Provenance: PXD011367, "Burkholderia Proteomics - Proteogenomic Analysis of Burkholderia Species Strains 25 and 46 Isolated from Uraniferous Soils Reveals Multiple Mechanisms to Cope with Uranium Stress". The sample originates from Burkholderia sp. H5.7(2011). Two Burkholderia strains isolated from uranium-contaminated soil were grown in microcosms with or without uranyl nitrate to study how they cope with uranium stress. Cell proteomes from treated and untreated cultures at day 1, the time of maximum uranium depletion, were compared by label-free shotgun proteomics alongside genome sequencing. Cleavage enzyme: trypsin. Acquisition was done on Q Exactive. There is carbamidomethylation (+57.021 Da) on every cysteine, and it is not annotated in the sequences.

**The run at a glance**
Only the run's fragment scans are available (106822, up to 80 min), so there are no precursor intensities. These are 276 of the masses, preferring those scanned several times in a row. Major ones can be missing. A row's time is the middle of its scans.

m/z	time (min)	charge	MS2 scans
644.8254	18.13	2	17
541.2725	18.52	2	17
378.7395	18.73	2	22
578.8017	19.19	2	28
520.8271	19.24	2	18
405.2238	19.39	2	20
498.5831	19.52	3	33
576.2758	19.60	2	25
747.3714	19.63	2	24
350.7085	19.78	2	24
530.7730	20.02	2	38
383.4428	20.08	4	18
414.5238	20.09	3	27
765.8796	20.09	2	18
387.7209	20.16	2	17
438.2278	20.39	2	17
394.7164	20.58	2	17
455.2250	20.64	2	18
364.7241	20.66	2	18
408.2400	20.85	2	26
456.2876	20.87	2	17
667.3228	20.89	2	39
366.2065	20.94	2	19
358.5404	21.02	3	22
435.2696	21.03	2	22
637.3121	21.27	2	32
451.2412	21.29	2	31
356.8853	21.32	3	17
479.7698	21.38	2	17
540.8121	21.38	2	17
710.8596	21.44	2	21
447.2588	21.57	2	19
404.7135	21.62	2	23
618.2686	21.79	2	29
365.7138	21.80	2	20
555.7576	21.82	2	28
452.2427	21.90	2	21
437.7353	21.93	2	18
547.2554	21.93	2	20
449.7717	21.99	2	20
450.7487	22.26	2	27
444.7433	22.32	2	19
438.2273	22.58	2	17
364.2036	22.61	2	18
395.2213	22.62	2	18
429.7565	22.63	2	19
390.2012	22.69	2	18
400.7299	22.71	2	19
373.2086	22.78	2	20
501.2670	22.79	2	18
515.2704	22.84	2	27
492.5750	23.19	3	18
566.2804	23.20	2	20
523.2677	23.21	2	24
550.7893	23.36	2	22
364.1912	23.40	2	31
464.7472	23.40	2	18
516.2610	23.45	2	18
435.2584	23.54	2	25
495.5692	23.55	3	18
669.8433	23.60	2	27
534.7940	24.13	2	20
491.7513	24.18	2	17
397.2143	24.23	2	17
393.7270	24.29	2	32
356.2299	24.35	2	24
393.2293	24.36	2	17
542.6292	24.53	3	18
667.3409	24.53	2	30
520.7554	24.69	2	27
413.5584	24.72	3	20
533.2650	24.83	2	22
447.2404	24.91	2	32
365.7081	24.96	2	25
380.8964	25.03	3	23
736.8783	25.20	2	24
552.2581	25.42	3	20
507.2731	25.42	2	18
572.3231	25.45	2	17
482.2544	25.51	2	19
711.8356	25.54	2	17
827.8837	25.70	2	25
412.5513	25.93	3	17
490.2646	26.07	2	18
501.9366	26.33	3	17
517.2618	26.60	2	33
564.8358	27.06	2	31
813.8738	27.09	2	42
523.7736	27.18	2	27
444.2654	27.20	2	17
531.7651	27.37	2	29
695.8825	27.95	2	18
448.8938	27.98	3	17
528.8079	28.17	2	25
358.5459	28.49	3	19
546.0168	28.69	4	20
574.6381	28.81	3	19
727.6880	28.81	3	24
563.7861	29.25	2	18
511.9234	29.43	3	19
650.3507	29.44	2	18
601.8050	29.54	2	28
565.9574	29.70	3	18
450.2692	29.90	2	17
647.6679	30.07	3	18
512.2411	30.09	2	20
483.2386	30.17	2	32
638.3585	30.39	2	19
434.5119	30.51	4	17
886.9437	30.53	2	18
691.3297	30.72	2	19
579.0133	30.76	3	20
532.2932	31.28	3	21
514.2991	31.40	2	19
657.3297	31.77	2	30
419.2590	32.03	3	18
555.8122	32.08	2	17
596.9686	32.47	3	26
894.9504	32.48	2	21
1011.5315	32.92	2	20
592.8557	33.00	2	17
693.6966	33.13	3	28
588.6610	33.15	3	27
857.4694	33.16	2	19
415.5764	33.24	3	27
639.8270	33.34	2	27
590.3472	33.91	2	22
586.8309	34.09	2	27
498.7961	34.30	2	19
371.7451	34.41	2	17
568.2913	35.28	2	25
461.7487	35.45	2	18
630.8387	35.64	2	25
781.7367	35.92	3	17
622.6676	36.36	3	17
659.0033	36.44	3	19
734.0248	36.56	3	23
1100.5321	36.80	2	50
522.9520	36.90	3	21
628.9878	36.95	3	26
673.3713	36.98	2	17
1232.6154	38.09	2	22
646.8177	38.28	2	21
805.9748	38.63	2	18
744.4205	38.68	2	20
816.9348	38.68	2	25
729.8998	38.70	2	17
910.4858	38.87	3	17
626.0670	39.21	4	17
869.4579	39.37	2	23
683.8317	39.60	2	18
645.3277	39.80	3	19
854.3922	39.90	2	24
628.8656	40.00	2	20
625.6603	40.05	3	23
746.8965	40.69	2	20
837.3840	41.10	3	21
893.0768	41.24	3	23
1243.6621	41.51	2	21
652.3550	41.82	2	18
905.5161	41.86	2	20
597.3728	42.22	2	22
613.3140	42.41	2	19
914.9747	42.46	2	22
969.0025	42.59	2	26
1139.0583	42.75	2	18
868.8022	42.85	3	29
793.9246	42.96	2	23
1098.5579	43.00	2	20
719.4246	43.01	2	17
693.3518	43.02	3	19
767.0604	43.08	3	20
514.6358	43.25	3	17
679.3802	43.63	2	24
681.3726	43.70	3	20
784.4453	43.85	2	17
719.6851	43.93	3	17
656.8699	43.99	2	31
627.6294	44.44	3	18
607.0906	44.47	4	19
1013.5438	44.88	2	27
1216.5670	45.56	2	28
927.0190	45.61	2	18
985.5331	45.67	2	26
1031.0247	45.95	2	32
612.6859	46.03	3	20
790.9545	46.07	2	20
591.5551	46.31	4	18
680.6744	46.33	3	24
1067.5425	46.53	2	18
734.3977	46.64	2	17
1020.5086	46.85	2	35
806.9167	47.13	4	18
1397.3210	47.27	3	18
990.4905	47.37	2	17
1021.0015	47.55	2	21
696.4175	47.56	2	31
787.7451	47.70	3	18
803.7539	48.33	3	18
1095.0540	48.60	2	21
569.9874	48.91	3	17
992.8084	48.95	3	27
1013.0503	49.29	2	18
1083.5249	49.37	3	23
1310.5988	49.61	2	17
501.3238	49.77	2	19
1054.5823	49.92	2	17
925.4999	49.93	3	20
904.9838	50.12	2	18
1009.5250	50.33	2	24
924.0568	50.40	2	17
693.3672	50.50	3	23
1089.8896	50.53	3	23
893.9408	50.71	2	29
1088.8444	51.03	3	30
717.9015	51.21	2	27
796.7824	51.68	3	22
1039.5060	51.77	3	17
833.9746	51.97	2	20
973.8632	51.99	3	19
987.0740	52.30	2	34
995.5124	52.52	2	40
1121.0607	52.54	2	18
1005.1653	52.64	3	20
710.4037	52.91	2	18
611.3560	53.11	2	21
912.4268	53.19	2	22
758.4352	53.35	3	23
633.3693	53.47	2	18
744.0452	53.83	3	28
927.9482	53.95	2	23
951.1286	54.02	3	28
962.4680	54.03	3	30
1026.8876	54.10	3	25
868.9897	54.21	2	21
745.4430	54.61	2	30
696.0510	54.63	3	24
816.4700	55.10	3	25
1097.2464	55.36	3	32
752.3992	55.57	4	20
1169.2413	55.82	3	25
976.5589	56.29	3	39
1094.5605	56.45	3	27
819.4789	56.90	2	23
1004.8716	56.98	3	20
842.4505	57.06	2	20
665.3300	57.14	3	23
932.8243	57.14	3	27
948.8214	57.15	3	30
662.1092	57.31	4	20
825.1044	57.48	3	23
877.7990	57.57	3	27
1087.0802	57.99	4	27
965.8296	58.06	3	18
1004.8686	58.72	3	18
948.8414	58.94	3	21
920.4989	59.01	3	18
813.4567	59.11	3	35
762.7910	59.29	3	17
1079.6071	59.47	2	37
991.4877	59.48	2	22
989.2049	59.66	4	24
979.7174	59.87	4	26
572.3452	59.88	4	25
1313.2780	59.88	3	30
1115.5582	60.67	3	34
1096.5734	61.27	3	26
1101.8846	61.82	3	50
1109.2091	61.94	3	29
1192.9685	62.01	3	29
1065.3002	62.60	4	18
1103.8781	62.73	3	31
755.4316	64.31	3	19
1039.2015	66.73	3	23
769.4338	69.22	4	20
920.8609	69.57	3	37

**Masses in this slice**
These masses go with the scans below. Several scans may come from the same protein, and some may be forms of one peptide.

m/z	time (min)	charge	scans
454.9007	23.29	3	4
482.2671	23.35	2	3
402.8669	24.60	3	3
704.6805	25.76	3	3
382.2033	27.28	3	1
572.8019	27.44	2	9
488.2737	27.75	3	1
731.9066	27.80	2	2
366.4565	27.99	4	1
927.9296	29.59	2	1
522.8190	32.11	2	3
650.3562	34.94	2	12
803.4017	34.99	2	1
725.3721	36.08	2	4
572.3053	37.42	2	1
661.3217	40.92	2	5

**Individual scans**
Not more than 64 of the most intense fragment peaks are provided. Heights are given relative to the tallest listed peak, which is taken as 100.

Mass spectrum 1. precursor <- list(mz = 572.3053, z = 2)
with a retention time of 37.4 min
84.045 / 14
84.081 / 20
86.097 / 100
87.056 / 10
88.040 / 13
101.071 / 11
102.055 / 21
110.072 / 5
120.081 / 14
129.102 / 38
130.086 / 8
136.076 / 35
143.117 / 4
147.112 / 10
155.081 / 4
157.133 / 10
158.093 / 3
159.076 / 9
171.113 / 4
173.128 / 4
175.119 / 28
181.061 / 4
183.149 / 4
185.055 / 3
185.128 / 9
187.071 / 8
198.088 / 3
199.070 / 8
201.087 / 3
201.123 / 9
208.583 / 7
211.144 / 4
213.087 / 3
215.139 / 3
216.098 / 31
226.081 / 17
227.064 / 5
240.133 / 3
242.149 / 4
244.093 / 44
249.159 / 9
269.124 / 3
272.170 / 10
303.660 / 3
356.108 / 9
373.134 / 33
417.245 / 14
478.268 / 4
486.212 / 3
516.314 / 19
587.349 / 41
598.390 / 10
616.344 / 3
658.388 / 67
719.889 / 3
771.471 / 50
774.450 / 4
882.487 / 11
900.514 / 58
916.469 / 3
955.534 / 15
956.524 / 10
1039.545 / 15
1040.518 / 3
Leading candidate: NEELAAVLER
Confidence: 99%
Ion assignments: imm(E-H2O) 84.045, imm(L/I) 86.097, a1 87.056, imm(E) 102.055, int. AV-CO 143.117, int. LA-CO 157.133, y1-NH3 158.093, int. AV 171.113, y1 175.119, int. LA 185.128, a2 216.098, b2-H2O 226.081, b2-NH3 227.064, int. AAV 242.149, b2 244.093, b3-NH3 356.108, b3 373.134, y3 417.245, y4 516.314, y5 587.349, y6 658.388, y7 771.471, y8 900.514

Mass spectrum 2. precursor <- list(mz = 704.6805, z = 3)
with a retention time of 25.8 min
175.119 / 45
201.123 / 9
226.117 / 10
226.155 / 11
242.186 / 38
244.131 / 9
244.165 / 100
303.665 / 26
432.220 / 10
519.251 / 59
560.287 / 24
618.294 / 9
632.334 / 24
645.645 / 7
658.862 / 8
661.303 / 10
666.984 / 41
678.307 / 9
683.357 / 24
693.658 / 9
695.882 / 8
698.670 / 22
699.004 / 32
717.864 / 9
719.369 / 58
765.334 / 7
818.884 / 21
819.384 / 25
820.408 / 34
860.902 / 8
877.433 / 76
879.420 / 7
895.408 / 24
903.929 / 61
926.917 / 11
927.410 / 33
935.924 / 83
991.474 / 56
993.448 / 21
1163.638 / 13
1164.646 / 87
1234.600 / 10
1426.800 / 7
Leading candidate: LKSM(+15.99)SDSLDKNGTSLSAADR
Confidence: 99%
Ion assignments: y1 175.119, int. SL 201.123, b2 242.186, y4 432.220, y5 519.251, y11²⁺ 560.287, b11²⁺ 618.294, y6 632.334, y19³⁺ 666.984, b6 678.307, precursor-H2O³⁺ 698.670, precursor-NH3³⁺ 699.004, y14²⁺ 717.864, y7 719.369, b7 765.334, y16²⁺ 818.884, y16²⁺ 13C 819.384, y8 820.408, y9 877.433, y18-CH4SO²⁺ 903.929, y18-H2O²⁺ 926.917, y18-NH3²⁺ 927.410, y18²⁺ 935.924, y10 991.474, b9 993.448, y12 1234.600

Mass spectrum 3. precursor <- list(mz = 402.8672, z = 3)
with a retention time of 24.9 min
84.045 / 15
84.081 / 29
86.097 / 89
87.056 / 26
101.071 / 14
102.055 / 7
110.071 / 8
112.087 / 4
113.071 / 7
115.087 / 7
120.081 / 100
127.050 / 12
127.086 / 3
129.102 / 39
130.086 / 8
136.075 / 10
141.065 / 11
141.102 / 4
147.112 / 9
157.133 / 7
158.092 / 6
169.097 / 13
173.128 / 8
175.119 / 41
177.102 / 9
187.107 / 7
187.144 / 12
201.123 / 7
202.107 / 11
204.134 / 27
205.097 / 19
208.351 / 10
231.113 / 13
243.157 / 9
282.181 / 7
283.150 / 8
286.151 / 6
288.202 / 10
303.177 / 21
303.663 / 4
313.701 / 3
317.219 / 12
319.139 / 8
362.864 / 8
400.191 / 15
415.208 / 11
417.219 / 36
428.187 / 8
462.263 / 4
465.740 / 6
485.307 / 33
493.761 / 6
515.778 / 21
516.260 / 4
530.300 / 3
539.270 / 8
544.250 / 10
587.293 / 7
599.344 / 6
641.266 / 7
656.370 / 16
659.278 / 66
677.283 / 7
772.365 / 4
Leading candidate: EFREDLNQR
Confidence: 99%
Ion assignments: imm(E-H2O) 84.045, imm(L/I) 86.097, imm(N) 87.056, imm(Q) 101.071, a1 102.055, imm(R-NH3) 112.087, imm(F) 120.081, y1-NH3 158.092, y1 175.119, y2-NH3 286.151, y2 303.177, y3-NH3 400.191, b3-H2O 415.208, y3 417.219, y7²⁺ 465.740, y4 530.300, y8²⁺ 539.270, b4-H2O 544.250, b5-H2O 659.278, b5 677.283, b6-H2O 772.365

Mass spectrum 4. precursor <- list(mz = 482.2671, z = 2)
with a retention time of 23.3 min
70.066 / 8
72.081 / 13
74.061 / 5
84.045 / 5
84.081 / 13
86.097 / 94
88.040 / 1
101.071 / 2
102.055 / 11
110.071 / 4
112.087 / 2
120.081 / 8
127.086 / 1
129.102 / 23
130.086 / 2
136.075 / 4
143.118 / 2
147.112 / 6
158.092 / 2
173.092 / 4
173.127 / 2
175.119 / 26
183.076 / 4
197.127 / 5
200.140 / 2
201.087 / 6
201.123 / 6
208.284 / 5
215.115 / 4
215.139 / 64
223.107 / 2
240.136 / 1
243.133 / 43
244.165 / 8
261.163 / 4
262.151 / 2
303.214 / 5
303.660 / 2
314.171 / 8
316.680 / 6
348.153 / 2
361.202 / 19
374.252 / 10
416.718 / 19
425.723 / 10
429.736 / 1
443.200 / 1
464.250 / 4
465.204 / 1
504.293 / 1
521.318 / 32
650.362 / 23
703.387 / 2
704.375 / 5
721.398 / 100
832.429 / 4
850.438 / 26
Leading candidate: LEAEFAKR
Confidence: 99%
Ion assignments: imm(E-H2O) 84.045, imm(K-NH3) 84.081, imm(L/I) 86.097, imm(E) 102.055, imm(R-NH3) 112.087, imm(F) 120.081, y1-NH3 158.092, int. EA-CO 173.092, y1 175.119, int. EA-H2O 183.076, int. AK 200.140, int. EA 201.087, a2 215.139, b2 243.133, y4²⁺ 261.163, y2 303.214, b3 314.171, y5-H2O²⁺ 316.680, int. AEF 348.153, y6²⁺ 361.202, y3 374.252, y7-H2O²⁺ 416.718, y7²⁺ 425.723, y4-NH3 504.293, y4 521.318, y5 650.362, y6-H2O 703.387, y6-NH3 704.375, y6 721.398, y7-H2O 832.429, y7 850.438

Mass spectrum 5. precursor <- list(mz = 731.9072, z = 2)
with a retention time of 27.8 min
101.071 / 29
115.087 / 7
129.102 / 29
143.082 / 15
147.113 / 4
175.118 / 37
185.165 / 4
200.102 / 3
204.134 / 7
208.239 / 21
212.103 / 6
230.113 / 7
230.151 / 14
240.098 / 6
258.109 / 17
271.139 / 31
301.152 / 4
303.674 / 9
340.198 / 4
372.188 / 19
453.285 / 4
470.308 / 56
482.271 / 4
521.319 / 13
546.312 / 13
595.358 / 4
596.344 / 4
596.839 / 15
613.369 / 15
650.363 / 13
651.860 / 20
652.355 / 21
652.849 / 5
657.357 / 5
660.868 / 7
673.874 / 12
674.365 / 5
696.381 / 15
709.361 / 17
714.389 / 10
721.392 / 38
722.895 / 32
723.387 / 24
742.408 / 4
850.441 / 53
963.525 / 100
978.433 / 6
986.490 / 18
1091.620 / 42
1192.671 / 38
Relative to scan 4, this peptide measures about 499.28 Da heavier. Shared peaks include that scan's y1, y4, y5, y6 and y7. Shifted by that mass: scan 4's b2 to 742.408 (b7 here).
Leading candidate: AAQTKLEAEFAKR
Confidence: 99%
Ion assignments: imm(Q) 101.071, a2 115.087, b2 143.082, y1 175.118, int. AQ 200.102, int. QT-H2O 212.103, int. QT 230.113, int. TK 230.151, b3 271.139, int. AQT 301.152, b4 372.188, y8²⁺ 482.271, y4 521.319, y9²⁺ 546.312, b6-H2O 595.358, b6-NH3 596.344, y10²⁺ 596.839, b6 613.369, y5 650.363, y11-H2O²⁺ 651.860, y11-NH3²⁺ 652.355, y11²⁺ 660.868, y12²⁺ 696.381, y6 721.392, precursor-H2O²⁺ 722.895, precursor-NH3²⁺ 723.387, b7 742.408, y7 850.441, y8 963.525, y9 1091.620, y10 1192.671

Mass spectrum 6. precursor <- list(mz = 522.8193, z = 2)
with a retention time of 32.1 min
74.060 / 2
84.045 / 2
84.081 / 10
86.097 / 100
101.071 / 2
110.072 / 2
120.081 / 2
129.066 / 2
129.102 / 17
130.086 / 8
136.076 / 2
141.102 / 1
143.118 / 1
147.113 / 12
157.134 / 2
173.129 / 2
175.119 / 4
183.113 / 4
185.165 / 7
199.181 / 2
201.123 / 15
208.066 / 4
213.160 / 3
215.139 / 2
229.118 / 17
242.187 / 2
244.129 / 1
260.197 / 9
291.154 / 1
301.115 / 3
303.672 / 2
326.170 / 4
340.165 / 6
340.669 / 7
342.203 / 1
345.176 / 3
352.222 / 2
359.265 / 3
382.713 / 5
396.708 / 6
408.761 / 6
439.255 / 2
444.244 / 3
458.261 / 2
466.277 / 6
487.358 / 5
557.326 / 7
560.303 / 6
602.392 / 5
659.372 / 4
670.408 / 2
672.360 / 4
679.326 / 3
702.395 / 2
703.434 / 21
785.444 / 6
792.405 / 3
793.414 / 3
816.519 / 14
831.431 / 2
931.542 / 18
Leading candidate: IDITDKVLK
Confidence: 99%
Ion assignments: imm(T) 74.060, imm(K-NH3) 84.081, imm(L/I) 86.097, y1-H2O 129.102, y1-NH3 130.086, y1 147.113, int. VL-CO 185.165, a2 201.123, int. VL 213.160, int. IT 215.139, b2 229.118, y2-H2O 242.187, int. DK 244.129, y2 260.197, b3 342.203, int. TDK 345.176, y6²⁺ 352.222, y3 359.265, y7²⁺ 408.761, int. TDKV 444.244, int. ITDK 458.261, y8²⁺ 466.277, y4 487.358, y5 602.392, y6 703.434, b7 785.444, y7 816.519, y8 931.542

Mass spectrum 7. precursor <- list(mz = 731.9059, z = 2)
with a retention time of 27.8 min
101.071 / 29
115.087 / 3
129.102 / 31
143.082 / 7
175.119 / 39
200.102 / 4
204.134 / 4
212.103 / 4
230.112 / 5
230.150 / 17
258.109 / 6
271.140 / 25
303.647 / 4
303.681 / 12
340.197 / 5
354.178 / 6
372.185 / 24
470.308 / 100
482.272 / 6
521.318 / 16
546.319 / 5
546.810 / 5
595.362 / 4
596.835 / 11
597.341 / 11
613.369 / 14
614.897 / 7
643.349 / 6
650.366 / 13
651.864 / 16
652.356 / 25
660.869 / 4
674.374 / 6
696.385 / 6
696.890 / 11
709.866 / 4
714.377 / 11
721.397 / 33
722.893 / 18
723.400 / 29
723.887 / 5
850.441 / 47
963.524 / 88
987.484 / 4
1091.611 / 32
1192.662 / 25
The same precursor as scan 5 and at about the same time. Recurring here: scan 5's y8, y8²⁺, y9, y9²⁺, y10, y10²⁺, y11²⁺ and y12²⁺.
Leading candidate: AAQTKLEAEFAKR
Confidence: 99%
Ion assignments: imm(Q) 101.071, a2 115.087, b2 143.082, y1 175.119, int. AQ 200.102, int. QT-H2O 212.103, int. QT 230.112, int. TK 230.150, b3 271.140, b4-H2O 354.178, b4 372.185, y8²⁺ 482.272, y4 521.318, y9²⁺ 546.319, b6-H2O 595.362, y10²⁺ 596.835, y10²⁺ 13C 597.341, b6 613.369, y5 650.366, y11-H2O²⁺ 651.864, y11-NH3²⁺ 652.356, y11²⁺ 660.869, y12²⁺ 696.385, y6 721.397, precursor-H2O²⁺ 722.893, precursor-NH3²⁺ 723.400, y7 850.441, y8 963.524, y9 1091.611, y10 1192.662

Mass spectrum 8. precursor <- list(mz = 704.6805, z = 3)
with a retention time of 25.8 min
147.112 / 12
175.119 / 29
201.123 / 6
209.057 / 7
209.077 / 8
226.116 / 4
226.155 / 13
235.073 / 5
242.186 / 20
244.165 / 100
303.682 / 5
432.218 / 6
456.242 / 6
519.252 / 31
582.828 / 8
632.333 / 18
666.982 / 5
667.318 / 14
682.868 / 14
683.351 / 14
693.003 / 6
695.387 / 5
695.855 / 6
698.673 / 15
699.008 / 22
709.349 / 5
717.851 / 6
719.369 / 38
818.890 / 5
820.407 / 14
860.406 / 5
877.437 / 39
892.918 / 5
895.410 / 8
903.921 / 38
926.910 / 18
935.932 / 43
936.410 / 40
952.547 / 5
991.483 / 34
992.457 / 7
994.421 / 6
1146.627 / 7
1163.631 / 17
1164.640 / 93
Same precursor as scan 2 and at about the same time. Shared peaks include scan 2's y7, y8, y9, y10, y14²⁺, y16²⁺, y18²⁺ and y19³⁺.
Leading candidate: LKSM(+15.99)SDSLDKNGTSLSAADR
Confidence: 99%
Ion assignments: y1 175.119, int. SL 201.123, int. SM(+15.99) 235.073, b2 242.186, y4 432.218, y5 519.252, y6 632.333, y19³⁺ 666.982, precursor-H2O³⁺ 698.673, precursor-NH3³⁺ 699.008, y14-NH3²⁺ 709.349, y14²⁺ 717.851, y7 719.369, y16²⁺ 818.890, y8 820.407, b8-H2O 860.406, y9 877.437, y18-CH4SO²⁺ 903.921, y18-H2O²⁺ 926.910, y18²⁺ 935.932, y10 991.483

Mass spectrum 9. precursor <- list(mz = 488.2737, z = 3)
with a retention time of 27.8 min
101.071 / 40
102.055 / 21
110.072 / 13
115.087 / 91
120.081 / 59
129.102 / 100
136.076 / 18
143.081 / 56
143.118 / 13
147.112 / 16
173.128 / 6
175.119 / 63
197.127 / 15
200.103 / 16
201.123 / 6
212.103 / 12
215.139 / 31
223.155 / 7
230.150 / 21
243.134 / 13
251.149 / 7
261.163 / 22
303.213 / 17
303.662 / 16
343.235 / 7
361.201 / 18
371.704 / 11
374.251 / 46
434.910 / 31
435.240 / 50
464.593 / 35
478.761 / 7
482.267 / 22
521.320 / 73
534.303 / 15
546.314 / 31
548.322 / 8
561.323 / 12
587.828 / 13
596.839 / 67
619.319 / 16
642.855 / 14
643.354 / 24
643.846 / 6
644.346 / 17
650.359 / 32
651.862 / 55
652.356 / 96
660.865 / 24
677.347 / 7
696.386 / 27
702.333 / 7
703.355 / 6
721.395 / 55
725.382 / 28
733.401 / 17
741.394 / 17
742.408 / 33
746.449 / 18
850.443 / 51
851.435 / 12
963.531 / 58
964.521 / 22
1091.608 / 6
Same neutral mass as scan 5, at another charge and at about the same time. The peaks in common include scan 5's y7, y8, y8²⁺, y9, y9²⁺, y10²⁺, y11²⁺ and y12²⁺.
Leading candidate: AAQTKLEAEFAKR
Confidence: 99%
Ion assignments: imm(Q) 101.071, imm(E) 102.055, a2 115.087, imm(F) 120.081, b2 143.081, y1 175.119, int. AQ 200.103, int. LE-CO 215.139, int. TK 230.150, int. LE 243.134, y4²⁺ 261.163, y2 303.213, int. TKL 343.235, y6²⁺ 361.201, b7²⁺ 371.704, y3 374.251, y12³⁺ 464.593, y8²⁺ 482.267, y4 521.320, y9²⁺ 546.314, y10-H2O²⁺ 587.828, y10²⁺ 596.839, y5 650.359, y11-H2O²⁺ 651.862, y11-NH3²⁺ 652.356, y11²⁺ 660.865, y12²⁺ 696.386, y6 721.395, b7-NH3 725.382, b7 742.408, y7 850.443, y8 963.531, y9 1091.608

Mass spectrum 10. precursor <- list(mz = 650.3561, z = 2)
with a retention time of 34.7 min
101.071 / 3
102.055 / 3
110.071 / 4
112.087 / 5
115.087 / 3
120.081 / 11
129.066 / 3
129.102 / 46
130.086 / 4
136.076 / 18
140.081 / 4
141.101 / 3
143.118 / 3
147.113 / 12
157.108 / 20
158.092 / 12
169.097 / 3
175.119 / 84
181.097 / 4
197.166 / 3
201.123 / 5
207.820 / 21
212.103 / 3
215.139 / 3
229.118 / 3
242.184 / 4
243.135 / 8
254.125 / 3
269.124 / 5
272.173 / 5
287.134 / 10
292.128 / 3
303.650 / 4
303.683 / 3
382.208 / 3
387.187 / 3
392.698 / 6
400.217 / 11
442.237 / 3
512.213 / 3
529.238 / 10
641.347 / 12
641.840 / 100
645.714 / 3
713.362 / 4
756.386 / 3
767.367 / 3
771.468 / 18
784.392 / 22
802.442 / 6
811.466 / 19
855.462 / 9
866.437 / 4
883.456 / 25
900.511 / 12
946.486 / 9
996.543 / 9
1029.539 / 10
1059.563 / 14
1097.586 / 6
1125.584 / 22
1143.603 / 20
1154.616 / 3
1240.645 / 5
Against scan 1, the neutral mass is about 156.10 Da heavier. Recurring here: that scan's y1, y7 and y8. Shifted by that mass: scan 1's b3 to 529.238 (b4 here).
Leading candidate: RNEELAAVLER
Confidence: 99%
Ion assignments: imm(E) 102.055, imm(R-NH3) 112.087, y1-H2O 157.108, y1-NH3 158.092, y1 175.119, int. EL-CO 215.139, int. EL 243.135, b2-NH3 254.125, y2-NH3 287.134, b7²⁺ 392.698, y3-NH3 400.217, b8²⁺ 442.237, b4-NH3 512.213, b4 529.238, precursor-H2O²⁺ 641.347, precursor-NH3²⁺ 641.840, b6 713.362, b7-NH3 767.367, y7 771.468, b7 784.392, a8 855.462, b8-NH3 866.437, b8 883.456, y8 900.511, b9 996.543, y9 1029.539, a10 1097.586, b10 1125.584, y10 1143.603

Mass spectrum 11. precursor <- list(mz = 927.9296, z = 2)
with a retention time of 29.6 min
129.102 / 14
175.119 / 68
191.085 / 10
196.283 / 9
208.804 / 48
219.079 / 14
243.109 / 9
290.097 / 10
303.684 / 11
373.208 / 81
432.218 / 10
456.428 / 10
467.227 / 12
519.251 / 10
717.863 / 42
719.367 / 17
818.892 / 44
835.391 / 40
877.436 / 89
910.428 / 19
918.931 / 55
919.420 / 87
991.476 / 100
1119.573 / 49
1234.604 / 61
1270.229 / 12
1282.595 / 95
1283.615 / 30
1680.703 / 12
Against scan 2, the neutral mass is about 257.18 Da lighter. The peaks in common include that scan's y4, y5, y7, y9, y10, y12, y14²⁺ and y16²⁺.
Leading candidate: SMSDSLDKNGTSLSAADR
Confidence: 99%
Ion assignments: y1 175.119, a2 191.085, b2 219.079, int. SDS 290.097, y4 432.218, y5 519.251, y14²⁺ 717.863, y7 719.367, y16²⁺ 818.892, y9 877.436, precursor-H2O²⁺ 918.931, precursor-NH3²⁺ 919.420, y10 991.476, y11 1119.573, y12 1234.604

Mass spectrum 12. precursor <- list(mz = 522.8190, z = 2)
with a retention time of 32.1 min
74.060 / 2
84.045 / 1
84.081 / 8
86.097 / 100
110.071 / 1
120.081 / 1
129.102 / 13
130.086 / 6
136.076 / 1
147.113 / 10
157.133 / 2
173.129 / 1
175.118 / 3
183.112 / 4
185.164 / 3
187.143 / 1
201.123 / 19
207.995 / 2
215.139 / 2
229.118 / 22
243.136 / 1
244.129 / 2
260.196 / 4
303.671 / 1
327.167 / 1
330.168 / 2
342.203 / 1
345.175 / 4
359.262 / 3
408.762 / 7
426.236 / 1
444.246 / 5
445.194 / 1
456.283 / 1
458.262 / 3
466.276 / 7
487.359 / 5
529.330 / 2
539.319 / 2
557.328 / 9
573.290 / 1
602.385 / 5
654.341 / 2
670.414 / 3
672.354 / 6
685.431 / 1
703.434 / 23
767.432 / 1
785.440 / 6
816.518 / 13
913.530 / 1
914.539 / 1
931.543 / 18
The same precursor as scan 6 and at about the same time. The peaks in common include scan 6's y3, y4, y5, y6, y7, y7²⁺, y8 and y8²⁺.
Leading candidate: IDITDKVLK
Confidence: 99%
Ion assignments: imm(T) 74.060, imm(K-NH3) 84.081, imm(L/I) 86.097, y1-H2O 129.102, y1-NH3 130.086, y1 147.113, int. IT-CO 187.143, a2 201.123, int. IT 215.139, b2 229.118, int. DK 244.129, y2 260.196, int. TDK-H2O 327.167, int. DIT 330.168, b3 342.203, int. TDK 345.175, y3 359.262, y7²⁺ 408.762, int. TDKV 444.246, int. DITD 445.194, int. DKVL 456.283, int. ITDK 458.262, y8²⁺ 466.276, y4 487.359, y5 602.385, y6 703.434, b7-H2O 767.432, b7 785.440, y7 816.518, y8-H2O 913.530, y8-H2O 13C 914.539, y8 931.543

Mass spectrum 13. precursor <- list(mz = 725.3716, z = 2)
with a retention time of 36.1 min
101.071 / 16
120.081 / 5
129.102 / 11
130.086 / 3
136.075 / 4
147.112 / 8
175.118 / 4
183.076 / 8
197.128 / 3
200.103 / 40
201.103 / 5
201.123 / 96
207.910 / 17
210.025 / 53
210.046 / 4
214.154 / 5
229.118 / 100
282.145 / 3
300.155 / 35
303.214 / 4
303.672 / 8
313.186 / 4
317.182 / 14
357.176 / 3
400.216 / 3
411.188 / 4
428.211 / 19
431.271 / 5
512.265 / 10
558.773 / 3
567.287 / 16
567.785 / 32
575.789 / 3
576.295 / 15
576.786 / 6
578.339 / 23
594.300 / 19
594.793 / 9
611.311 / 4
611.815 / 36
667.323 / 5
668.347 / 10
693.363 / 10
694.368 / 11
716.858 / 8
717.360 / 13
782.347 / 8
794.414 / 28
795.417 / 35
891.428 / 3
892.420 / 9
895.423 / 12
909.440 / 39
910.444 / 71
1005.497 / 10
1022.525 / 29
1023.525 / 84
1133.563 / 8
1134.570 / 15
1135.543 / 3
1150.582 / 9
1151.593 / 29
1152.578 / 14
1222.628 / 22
Leading candidate: DLAQLDTDFQRK
Confidence: 99%
Ion assignments: imm(Q) 101.071, imm(F) 120.081, y1-H2O 129.102, y1-NH3 130.086, y1 147.112, int. AQ 200.103, a2 201.123, b2 229.118, b3-H2O 282.145, b3 300.155, y2 303.214, int. LAQ 313.186, int. QLD 357.176, a4 400.216, b4-NH3 411.188, b4 428.211, y3 431.271, y9-NH3²⁺ 567.287, y9²⁺ 575.789, y4 578.339, y10²⁺ 611.311, y5 693.363, precursor-NH3²⁺ 716.858, precursor-NH3²⁺ 13C 717.360, y6 794.414, y7-H2O 891.428, y7-NH3 892.420, y7 909.440, y8-NH3 1005.497, y8 1022.525, y9-NH3 1133.563, y9 1150.582

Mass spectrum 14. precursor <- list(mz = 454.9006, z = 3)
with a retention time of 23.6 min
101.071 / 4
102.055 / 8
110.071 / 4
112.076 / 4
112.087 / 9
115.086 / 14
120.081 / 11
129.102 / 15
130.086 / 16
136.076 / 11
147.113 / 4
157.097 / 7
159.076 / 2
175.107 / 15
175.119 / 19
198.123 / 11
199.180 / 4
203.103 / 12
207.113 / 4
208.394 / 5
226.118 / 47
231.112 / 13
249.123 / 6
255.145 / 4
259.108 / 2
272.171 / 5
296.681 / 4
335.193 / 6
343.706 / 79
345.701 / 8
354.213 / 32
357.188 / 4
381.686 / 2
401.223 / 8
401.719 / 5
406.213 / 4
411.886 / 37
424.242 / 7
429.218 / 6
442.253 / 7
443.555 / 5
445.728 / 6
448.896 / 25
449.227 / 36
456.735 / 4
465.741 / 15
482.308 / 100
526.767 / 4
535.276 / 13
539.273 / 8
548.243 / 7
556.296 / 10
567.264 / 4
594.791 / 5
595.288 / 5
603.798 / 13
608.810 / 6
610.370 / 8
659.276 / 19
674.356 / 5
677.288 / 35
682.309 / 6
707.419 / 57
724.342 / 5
Leading candidate: EFREDLNQRR
Confidence: 90%
Ion assignments: imm(Q) 101.071, a1 102.055, imm(R-NH3) 112.087, imm(F) 120.081, y1 175.119, a2 249.123, b2-H2O 259.108, y5-NH3²⁺ 335.193, y5²⁺ 343.706, y6²⁺ 401.223, y9³⁺ 411.886, y3-NH3 442.253, precursor-H2O³⁺ 448.896, precursor-NH3³⁺ 449.227, y7-H2O²⁺ 456.735, y7²⁺ 465.741, y8-NH3²⁺ 535.276, int. FRED 548.243, y4-NH3 556.296, b9²⁺ 594.791, b9²⁺ 13C 595.288, y9-NH3²⁺ 608.810, b5-H2O 659.276, b5 677.288

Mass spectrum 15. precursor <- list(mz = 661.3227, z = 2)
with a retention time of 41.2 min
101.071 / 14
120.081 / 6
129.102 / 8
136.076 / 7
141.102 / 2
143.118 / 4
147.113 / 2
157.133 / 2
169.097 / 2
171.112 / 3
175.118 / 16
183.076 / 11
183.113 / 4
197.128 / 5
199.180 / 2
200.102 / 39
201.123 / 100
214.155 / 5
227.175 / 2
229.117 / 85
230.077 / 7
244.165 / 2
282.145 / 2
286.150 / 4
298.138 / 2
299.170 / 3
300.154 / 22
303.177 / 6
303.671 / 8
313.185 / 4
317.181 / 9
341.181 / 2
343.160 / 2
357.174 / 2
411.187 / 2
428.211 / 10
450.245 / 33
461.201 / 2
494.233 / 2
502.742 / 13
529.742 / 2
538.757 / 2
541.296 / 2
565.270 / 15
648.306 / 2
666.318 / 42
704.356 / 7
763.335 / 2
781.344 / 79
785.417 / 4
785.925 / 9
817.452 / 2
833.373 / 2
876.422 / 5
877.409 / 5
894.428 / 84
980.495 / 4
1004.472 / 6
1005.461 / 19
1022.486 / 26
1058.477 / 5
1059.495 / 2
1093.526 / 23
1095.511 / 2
Relative to scan 13, this peptide measures about 128.10 Da lighter. The peaks in common include scan 13's b2, b3 and b4. Moved by the same mass: scan 13's y2 to 175.118 (y1 here), y3 to 303.177 (y2 here), y4 to 450.245 (y3 here), y5 to 565.270 (y4 here), y6 to 666.318 (y5 here).
Leading candidate: DLAQLDTDFQR
Confidence: 99%
Ion assignments: imm(Q) 101.071, imm(F) 120.081, y1 175.118, int. AQ 200.102, a2 201.123, b2 229.117, b3-H2O 282.145, y2-NH3 286.150, b3 300.154, y2 303.177, int. LAQ 313.185, int. QLD 357.174, b4-NH3 411.187, b4 428.211, y3 450.245, y8-H2O²⁺ 502.742, y9-NH3²⁺ 538.757, b5 541.296, y4 565.270, y5-H2O 648.306, y5 666.318, y6-H2O 763.335, y6 781.344, y7-H2O 876.422, y7-NH3 877.409, y7 894.428, y8-H2O 1004.472, y8-NH3 1005.461, y8 1022.486, y9 1093.526

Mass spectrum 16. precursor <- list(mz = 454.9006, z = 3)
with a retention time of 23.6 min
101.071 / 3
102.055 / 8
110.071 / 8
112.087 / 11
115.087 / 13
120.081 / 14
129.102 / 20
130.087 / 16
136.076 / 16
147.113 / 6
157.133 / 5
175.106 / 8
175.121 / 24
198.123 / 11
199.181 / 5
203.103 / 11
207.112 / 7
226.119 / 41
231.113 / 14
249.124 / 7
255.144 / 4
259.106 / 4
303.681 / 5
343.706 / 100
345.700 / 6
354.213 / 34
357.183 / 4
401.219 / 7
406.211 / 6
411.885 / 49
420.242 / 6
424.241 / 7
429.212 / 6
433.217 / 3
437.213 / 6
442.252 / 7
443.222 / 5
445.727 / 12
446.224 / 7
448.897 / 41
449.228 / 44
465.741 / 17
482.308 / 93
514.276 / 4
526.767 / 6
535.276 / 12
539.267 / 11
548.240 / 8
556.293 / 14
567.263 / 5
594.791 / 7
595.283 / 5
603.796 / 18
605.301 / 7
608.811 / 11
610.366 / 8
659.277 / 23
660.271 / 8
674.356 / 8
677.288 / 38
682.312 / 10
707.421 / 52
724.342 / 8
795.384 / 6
The same precursor as scan 14 and at about the same time. Recurring here: scan 14's b5, b9²⁺, y1, y5²⁺, y6²⁺, y7²⁺ and y9³⁺.
Leading candidate: EFREDLNQRR
Confidence: 90%
Ion assignments: imm(Q) 101.071, a1 102.055, imm(R-NH3) 112.087, imm(F) 120.081, y1 175.121, a2 249.124, b2-H2O 259.106, y5²⁺ 343.706, y6²⁺ 401.219, y9³⁺ 411.885, b3 433.217, y3-NH3 442.252, precursor-H2O³⁺ 448.897, precursor-NH3³⁺ 449.228, y7²⁺ 465.741, y8-NH3²⁺ 535.276, y4-NH3 556.293, b9²⁺ 594.791, y9-NH3²⁺ 608.811, b5-H2O 659.277, b5 677.288

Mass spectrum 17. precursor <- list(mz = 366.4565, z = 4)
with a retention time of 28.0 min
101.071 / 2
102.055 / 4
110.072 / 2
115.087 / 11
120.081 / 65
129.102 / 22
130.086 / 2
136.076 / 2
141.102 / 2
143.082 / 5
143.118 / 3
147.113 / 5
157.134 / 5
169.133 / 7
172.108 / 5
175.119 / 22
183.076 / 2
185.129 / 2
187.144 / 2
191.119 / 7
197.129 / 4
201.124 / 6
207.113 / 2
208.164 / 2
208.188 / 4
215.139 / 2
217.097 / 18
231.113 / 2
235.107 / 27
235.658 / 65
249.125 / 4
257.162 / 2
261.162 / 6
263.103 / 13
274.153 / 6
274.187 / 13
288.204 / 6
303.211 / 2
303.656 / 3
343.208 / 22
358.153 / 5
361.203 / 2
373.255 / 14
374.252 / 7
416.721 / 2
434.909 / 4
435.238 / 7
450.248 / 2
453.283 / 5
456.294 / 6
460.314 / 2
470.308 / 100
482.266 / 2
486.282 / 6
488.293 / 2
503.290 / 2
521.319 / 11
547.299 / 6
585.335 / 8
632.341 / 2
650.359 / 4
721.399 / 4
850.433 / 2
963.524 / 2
Same neutral mass as scan 7, at another charge and at about the same time. Recurring here: that scan's b2, y1, y4, y5, y6, y7, y8 and y8²⁺.
Leading candidate: AAQTKLEAEFAKR
Confidence: 99%
Ion assignments: imm(Q) 101.071, imm(E) 102.055, a2 115.087, imm(F) 120.081, b2 143.082, y1 175.119, y4²⁺ 261.162, y2 303.211, y6²⁺ 361.203, y3 374.252, y7-H2O²⁺ 416.721, y8²⁺ 482.266, y4 521.319, y5-H2O 632.341, y5 650.359, y6 721.399, y7 850.433, y8 963.524

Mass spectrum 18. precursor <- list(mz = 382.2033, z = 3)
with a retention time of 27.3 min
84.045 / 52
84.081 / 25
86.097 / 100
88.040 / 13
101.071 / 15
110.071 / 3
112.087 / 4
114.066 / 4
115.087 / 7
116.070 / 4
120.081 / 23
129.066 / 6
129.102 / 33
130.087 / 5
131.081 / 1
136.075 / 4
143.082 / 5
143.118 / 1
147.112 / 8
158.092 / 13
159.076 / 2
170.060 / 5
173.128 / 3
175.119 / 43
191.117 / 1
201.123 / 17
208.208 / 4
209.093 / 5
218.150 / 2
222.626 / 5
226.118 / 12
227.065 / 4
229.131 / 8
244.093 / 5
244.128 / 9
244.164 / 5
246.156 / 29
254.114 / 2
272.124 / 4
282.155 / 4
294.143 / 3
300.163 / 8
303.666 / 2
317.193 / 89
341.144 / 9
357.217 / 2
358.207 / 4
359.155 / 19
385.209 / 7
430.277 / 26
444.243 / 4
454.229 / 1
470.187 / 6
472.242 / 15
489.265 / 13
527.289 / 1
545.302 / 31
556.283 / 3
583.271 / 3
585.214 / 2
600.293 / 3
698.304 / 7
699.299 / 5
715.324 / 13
Leading candidate: DKDLQDLAAR
Confidence: 98%
Ion assignments: imm(Q-NH3) 84.045, imm(K-NH3) 84.081, imm(L/I) 86.097, a1 88.040, imm(Q) 101.071, imm(R-NH3) 112.087, int. AA-CO 115.087, int. AA 143.082, y1-NH3 158.092, y1 175.119, b2-H2O 226.118, y2-NH3 229.131, int. QD 244.093, b2 244.128, y2 246.156, y3-NH3 300.163, y3 317.193, b3-H2O 341.144, b3 359.155, y7-NH3²⁺ 385.209, y4 430.277, a4 444.243, b4-H2O 454.229, b4 472.242, y5-H2O 527.289, y5 545.302, b5-NH3 583.271, b5 600.293, b6-NH3 698.304, b6 715.324

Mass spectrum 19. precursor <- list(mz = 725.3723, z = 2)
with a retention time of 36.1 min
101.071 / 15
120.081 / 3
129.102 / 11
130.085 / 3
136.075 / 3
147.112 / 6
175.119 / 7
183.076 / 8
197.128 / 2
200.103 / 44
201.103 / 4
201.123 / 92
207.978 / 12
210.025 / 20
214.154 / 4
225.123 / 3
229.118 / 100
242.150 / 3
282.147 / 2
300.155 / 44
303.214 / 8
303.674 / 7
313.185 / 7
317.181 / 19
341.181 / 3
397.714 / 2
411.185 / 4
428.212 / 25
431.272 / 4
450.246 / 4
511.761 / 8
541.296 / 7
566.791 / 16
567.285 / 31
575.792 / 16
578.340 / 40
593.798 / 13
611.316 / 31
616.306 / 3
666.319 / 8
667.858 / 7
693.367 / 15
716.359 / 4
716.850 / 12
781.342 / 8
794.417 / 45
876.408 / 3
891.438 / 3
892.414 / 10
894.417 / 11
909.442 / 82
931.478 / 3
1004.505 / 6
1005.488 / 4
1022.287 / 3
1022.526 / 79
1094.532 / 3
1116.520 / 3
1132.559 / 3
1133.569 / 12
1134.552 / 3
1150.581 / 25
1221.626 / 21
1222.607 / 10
Same precursor as scan 13 and at about the same time. Recurring here: scan 13's y4, y5, y6, y7, y8, y9, y9²⁺ and y10²⁺.
Leading candidate: DLAQLDTDFQRK
Confidence: 99%
Ion assignments: imm(Q) 101.071, imm(F) 120.081, y1-H2O 129.102, y1-NH3 130.085, y1 147.112, int. AQ 200.103, a2 201.123, int. QL-CO 214.154, b2 229.118, int. QL 242.150, b3-H2O 282.147, b3 300.155, y2 303.214, int. LAQ 313.185, y6²⁺ 397.714, b4-NH3 411.185, b4 428.212, y3 431.272, y8²⁺ 511.761, b5 541.296, y9-H2O²⁺ 566.791, y9-NH3²⁺ 567.285, y9²⁺ 575.792, y4 578.340, y10²⁺ 611.316, y11²⁺ 667.858, y5 693.367, precursor-H2O²⁺ 716.359, precursor-NH3²⁺ 716.850, y6 794.417, y7-H2O 891.438, y7-NH3 892.414, y7 909.442, y8-H2O 1004.505, y8-NH3 1005.488, y8 1022.526, y9-H2O 1132.559, y9-NH3 1133.569, y9 1150.581, y10 1221.626

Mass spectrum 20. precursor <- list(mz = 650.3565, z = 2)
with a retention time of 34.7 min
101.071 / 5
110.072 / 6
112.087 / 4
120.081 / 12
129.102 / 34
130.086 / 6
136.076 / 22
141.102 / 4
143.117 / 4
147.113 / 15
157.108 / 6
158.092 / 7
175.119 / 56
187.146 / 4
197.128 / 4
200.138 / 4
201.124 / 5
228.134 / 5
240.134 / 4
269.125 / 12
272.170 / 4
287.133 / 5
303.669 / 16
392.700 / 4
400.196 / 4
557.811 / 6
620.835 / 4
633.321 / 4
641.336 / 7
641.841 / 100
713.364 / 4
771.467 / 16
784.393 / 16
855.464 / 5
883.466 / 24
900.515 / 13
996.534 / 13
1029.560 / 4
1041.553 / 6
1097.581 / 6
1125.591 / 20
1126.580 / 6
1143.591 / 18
Same precursor as scan 10 and at about the same time. Shared peaks include scan 10's b8, b9, b10, y1, y7, y8, y9 and y10.
Leading candidate: RNEELAAVLER
Confidence: 99%
Ion assignments: imm(R-NH3) 112.087, y1-H2O 157.108, y1-NH3 158.092, y1 175.119, y2-NH3 287.133, b7²⁺ 392.700, b3 400.196, precursor-H2O²⁺ 641.336, precursor-NH3²⁺ 641.841, b6 713.364, y7 771.467, b7 784.393, a8 855.464, b8 883.466, y8 900.515, b9 996.534, y9 1029.560, b10 1125.591, y10-NH3 1126.580, y10 1143.591

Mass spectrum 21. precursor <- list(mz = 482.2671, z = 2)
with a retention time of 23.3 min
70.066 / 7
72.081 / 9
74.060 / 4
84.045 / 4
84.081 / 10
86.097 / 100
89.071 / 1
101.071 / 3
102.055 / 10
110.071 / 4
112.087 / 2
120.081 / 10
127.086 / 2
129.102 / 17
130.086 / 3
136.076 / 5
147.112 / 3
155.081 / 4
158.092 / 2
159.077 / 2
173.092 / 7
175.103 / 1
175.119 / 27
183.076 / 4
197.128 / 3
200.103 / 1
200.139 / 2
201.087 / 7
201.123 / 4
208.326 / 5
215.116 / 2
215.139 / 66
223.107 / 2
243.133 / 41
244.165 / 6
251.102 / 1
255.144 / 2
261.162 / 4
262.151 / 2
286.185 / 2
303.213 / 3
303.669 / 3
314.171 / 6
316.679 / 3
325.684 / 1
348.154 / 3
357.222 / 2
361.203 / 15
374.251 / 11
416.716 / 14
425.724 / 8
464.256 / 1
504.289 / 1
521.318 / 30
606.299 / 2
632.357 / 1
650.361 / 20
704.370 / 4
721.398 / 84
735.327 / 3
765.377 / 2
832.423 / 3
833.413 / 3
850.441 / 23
The same precursor as scan 4 and at about the same time. Shared peaks include that scan's y3, y4, y4²⁺, y5, y6, y6²⁺, y7 and y7²⁺.
Leading candidate: LEAEFAKR
Confidence: 99%
Ion assignments: imm(E-H2O) 84.045, imm(K-NH3) 84.081, imm(L/I) 86.097, imm(E) 102.055, imm(R-NH3) 112.087, imm(F) 120.081, y1-NH3 158.092, int. EA-CO 173.092, y1 175.119, int. EA-H2O 183.076, int. AK 200.139, int. EA 201.087, a2 215.139, b2 243.133, y4²⁺ 261.162, y2-NH3 286.185, y2 303.213, b3 314.171, y5-H2O²⁺ 316.679, y5²⁺ 325.684, int. AEF 348.154, y3-NH3 357.222, y6²⁺ 361.203, y3 374.251, y7-H2O²⁺ 416.716, y7²⁺ 425.724, y4-NH3 504.289, y4 521.318, y5 650.361, y6-NH3 704.370, y6 721.398, y7-H2O 832.423, y7-NH3 833.413, y7 850.441

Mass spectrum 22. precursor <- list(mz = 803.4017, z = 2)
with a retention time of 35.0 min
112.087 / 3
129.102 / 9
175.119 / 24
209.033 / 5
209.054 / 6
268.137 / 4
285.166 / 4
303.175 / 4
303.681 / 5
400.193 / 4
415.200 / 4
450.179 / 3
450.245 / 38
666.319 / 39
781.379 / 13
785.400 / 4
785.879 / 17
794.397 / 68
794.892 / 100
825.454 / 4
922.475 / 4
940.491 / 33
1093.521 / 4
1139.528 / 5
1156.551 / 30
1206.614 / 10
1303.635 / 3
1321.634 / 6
Compared with scan 15, the neutral mass is about 284.16 Da heavier. Recurring here: scan 15's y1, y2, y3, y5 and y9. Shifted by that mass: that scan's b5 to 825.454 (b7 here).
Leading candidate: QRDLAQLDTDFQR
Confidence: 99%
Ion assignments: imm(R-NH3) 112.087, y1 175.119, b2-NH3 268.137, b2 285.166, y2 303.175, b3 400.193, y3 450.245, y5 666.319, precursor-H2O²⁺ 794.397, precursor-NH3²⁺ 794.892, b7 825.454, b8-H2O 922.475, b8 940.491, y9 1093.521, b10-NH3 1139.528, b10 1156.551, y10 1206.614, b11 1303.635, y11 1321.634

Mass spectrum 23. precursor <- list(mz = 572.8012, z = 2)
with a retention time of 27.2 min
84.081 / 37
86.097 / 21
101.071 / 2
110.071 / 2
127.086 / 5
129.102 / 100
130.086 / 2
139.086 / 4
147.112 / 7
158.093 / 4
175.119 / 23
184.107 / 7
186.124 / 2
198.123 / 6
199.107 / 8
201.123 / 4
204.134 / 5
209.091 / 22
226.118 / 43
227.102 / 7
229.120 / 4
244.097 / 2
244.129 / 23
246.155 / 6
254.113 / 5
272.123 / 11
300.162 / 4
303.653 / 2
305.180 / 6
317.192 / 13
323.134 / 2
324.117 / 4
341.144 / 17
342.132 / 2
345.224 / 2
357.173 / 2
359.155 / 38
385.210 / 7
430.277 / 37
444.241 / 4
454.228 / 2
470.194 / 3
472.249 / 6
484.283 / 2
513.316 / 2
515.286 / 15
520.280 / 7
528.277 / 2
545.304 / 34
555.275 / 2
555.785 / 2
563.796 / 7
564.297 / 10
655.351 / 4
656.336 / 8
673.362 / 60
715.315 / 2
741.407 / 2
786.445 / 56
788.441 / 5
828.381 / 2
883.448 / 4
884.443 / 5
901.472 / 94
The same neutral mass as scan 18, at another charge and at about the same time. Recurring here: scan 18's b2, b3, y1, y2, y3, y4 and y5.
Leading candidate: DKDLQDLAAR
Confidence: 99%
Ion assignments: imm(K-NH3) 84.081, imm(L/I) 86.097, imm(Q) 101.071, y1-NH3 158.093, y1 175.119, int. DL-CO 201.123, b2-H2O 226.118, b2-NH3 227.102, int. DL 229.120, b2 244.129, y2 246.155, y3 317.192, b3-H2O 341.144, b3-NH3 342.132, b3 359.155, y7-NH3²⁺ 385.210, y4 430.277, b4-H2O 454.228, y9²⁺ 515.286, y5-NH3 528.277, y5 545.304, precursor-H2O²⁺ 563.796, precursor-H2O²⁺ 13C 564.297, y6-H2O 655.351, y6-NH3 656.336, y6 673.362, y7 786.445, y8-NH3 884.443, y8 901.472

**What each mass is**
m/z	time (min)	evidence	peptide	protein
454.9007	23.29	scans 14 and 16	EFREDLNQRR	OmpH (A0A0J5WN85)
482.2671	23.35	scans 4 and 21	LEAEFAKR	OmpH (A0A0J5WN85)
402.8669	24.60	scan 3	EFREDLNQR	OmpH (A0A0J5WN85)
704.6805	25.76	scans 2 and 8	LKSM(+15.99)SDSLDKNGTSLSAADR	OmpH (A0A0J5WN85)
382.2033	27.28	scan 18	DKDLQDLAAR	OmpH (A0A0J5WN85)
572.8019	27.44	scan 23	DKDLQDLAAR	OmpH (A0A0J5WN85)
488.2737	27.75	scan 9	AAQTKLEAEFAKR	OmpH (A0A0J5WN85)
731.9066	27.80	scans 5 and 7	AAQTKLEAEFAKR	OmpH (A0A0J5WN85)
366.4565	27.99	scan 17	AAQTKLEAEFAKR	OmpH (A0A0J5WN85)
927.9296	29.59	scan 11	SMSDSLDKNGTSLSAADR	OmpH (A0A0J5WN85)
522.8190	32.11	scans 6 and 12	IDITDKVLK	OmpH (A0A0J5WN85)
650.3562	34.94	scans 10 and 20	RNEELAAVLER	OmpH (A0A0J5WN85)
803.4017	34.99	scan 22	QRDLAQLDTDFQR	OmpH (A0A0J5WN85)
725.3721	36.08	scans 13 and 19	DLAQLDTDFQRK	OmpH (A0A0J5WN85)
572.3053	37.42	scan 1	NEELAAVLER	OmpH (A0A0J5WN85)
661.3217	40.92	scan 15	DLAQLDTDFQR	OmpH (A0A0J5WN85)

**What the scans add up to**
- Scans 1, 2, 3, 4, 5, 6, 7, 8, 9, 10, 11, 12, 13, 14, 15, 16, 17, 18, 19, 20, 21, 22 and 23: 13 peptides of OmpH (VL15_22530, A0A0J5WN85, Burkholderia cepacia). These scans cover residues 40-82, 86-99, 102-121 and 149-157 of its 165 residues.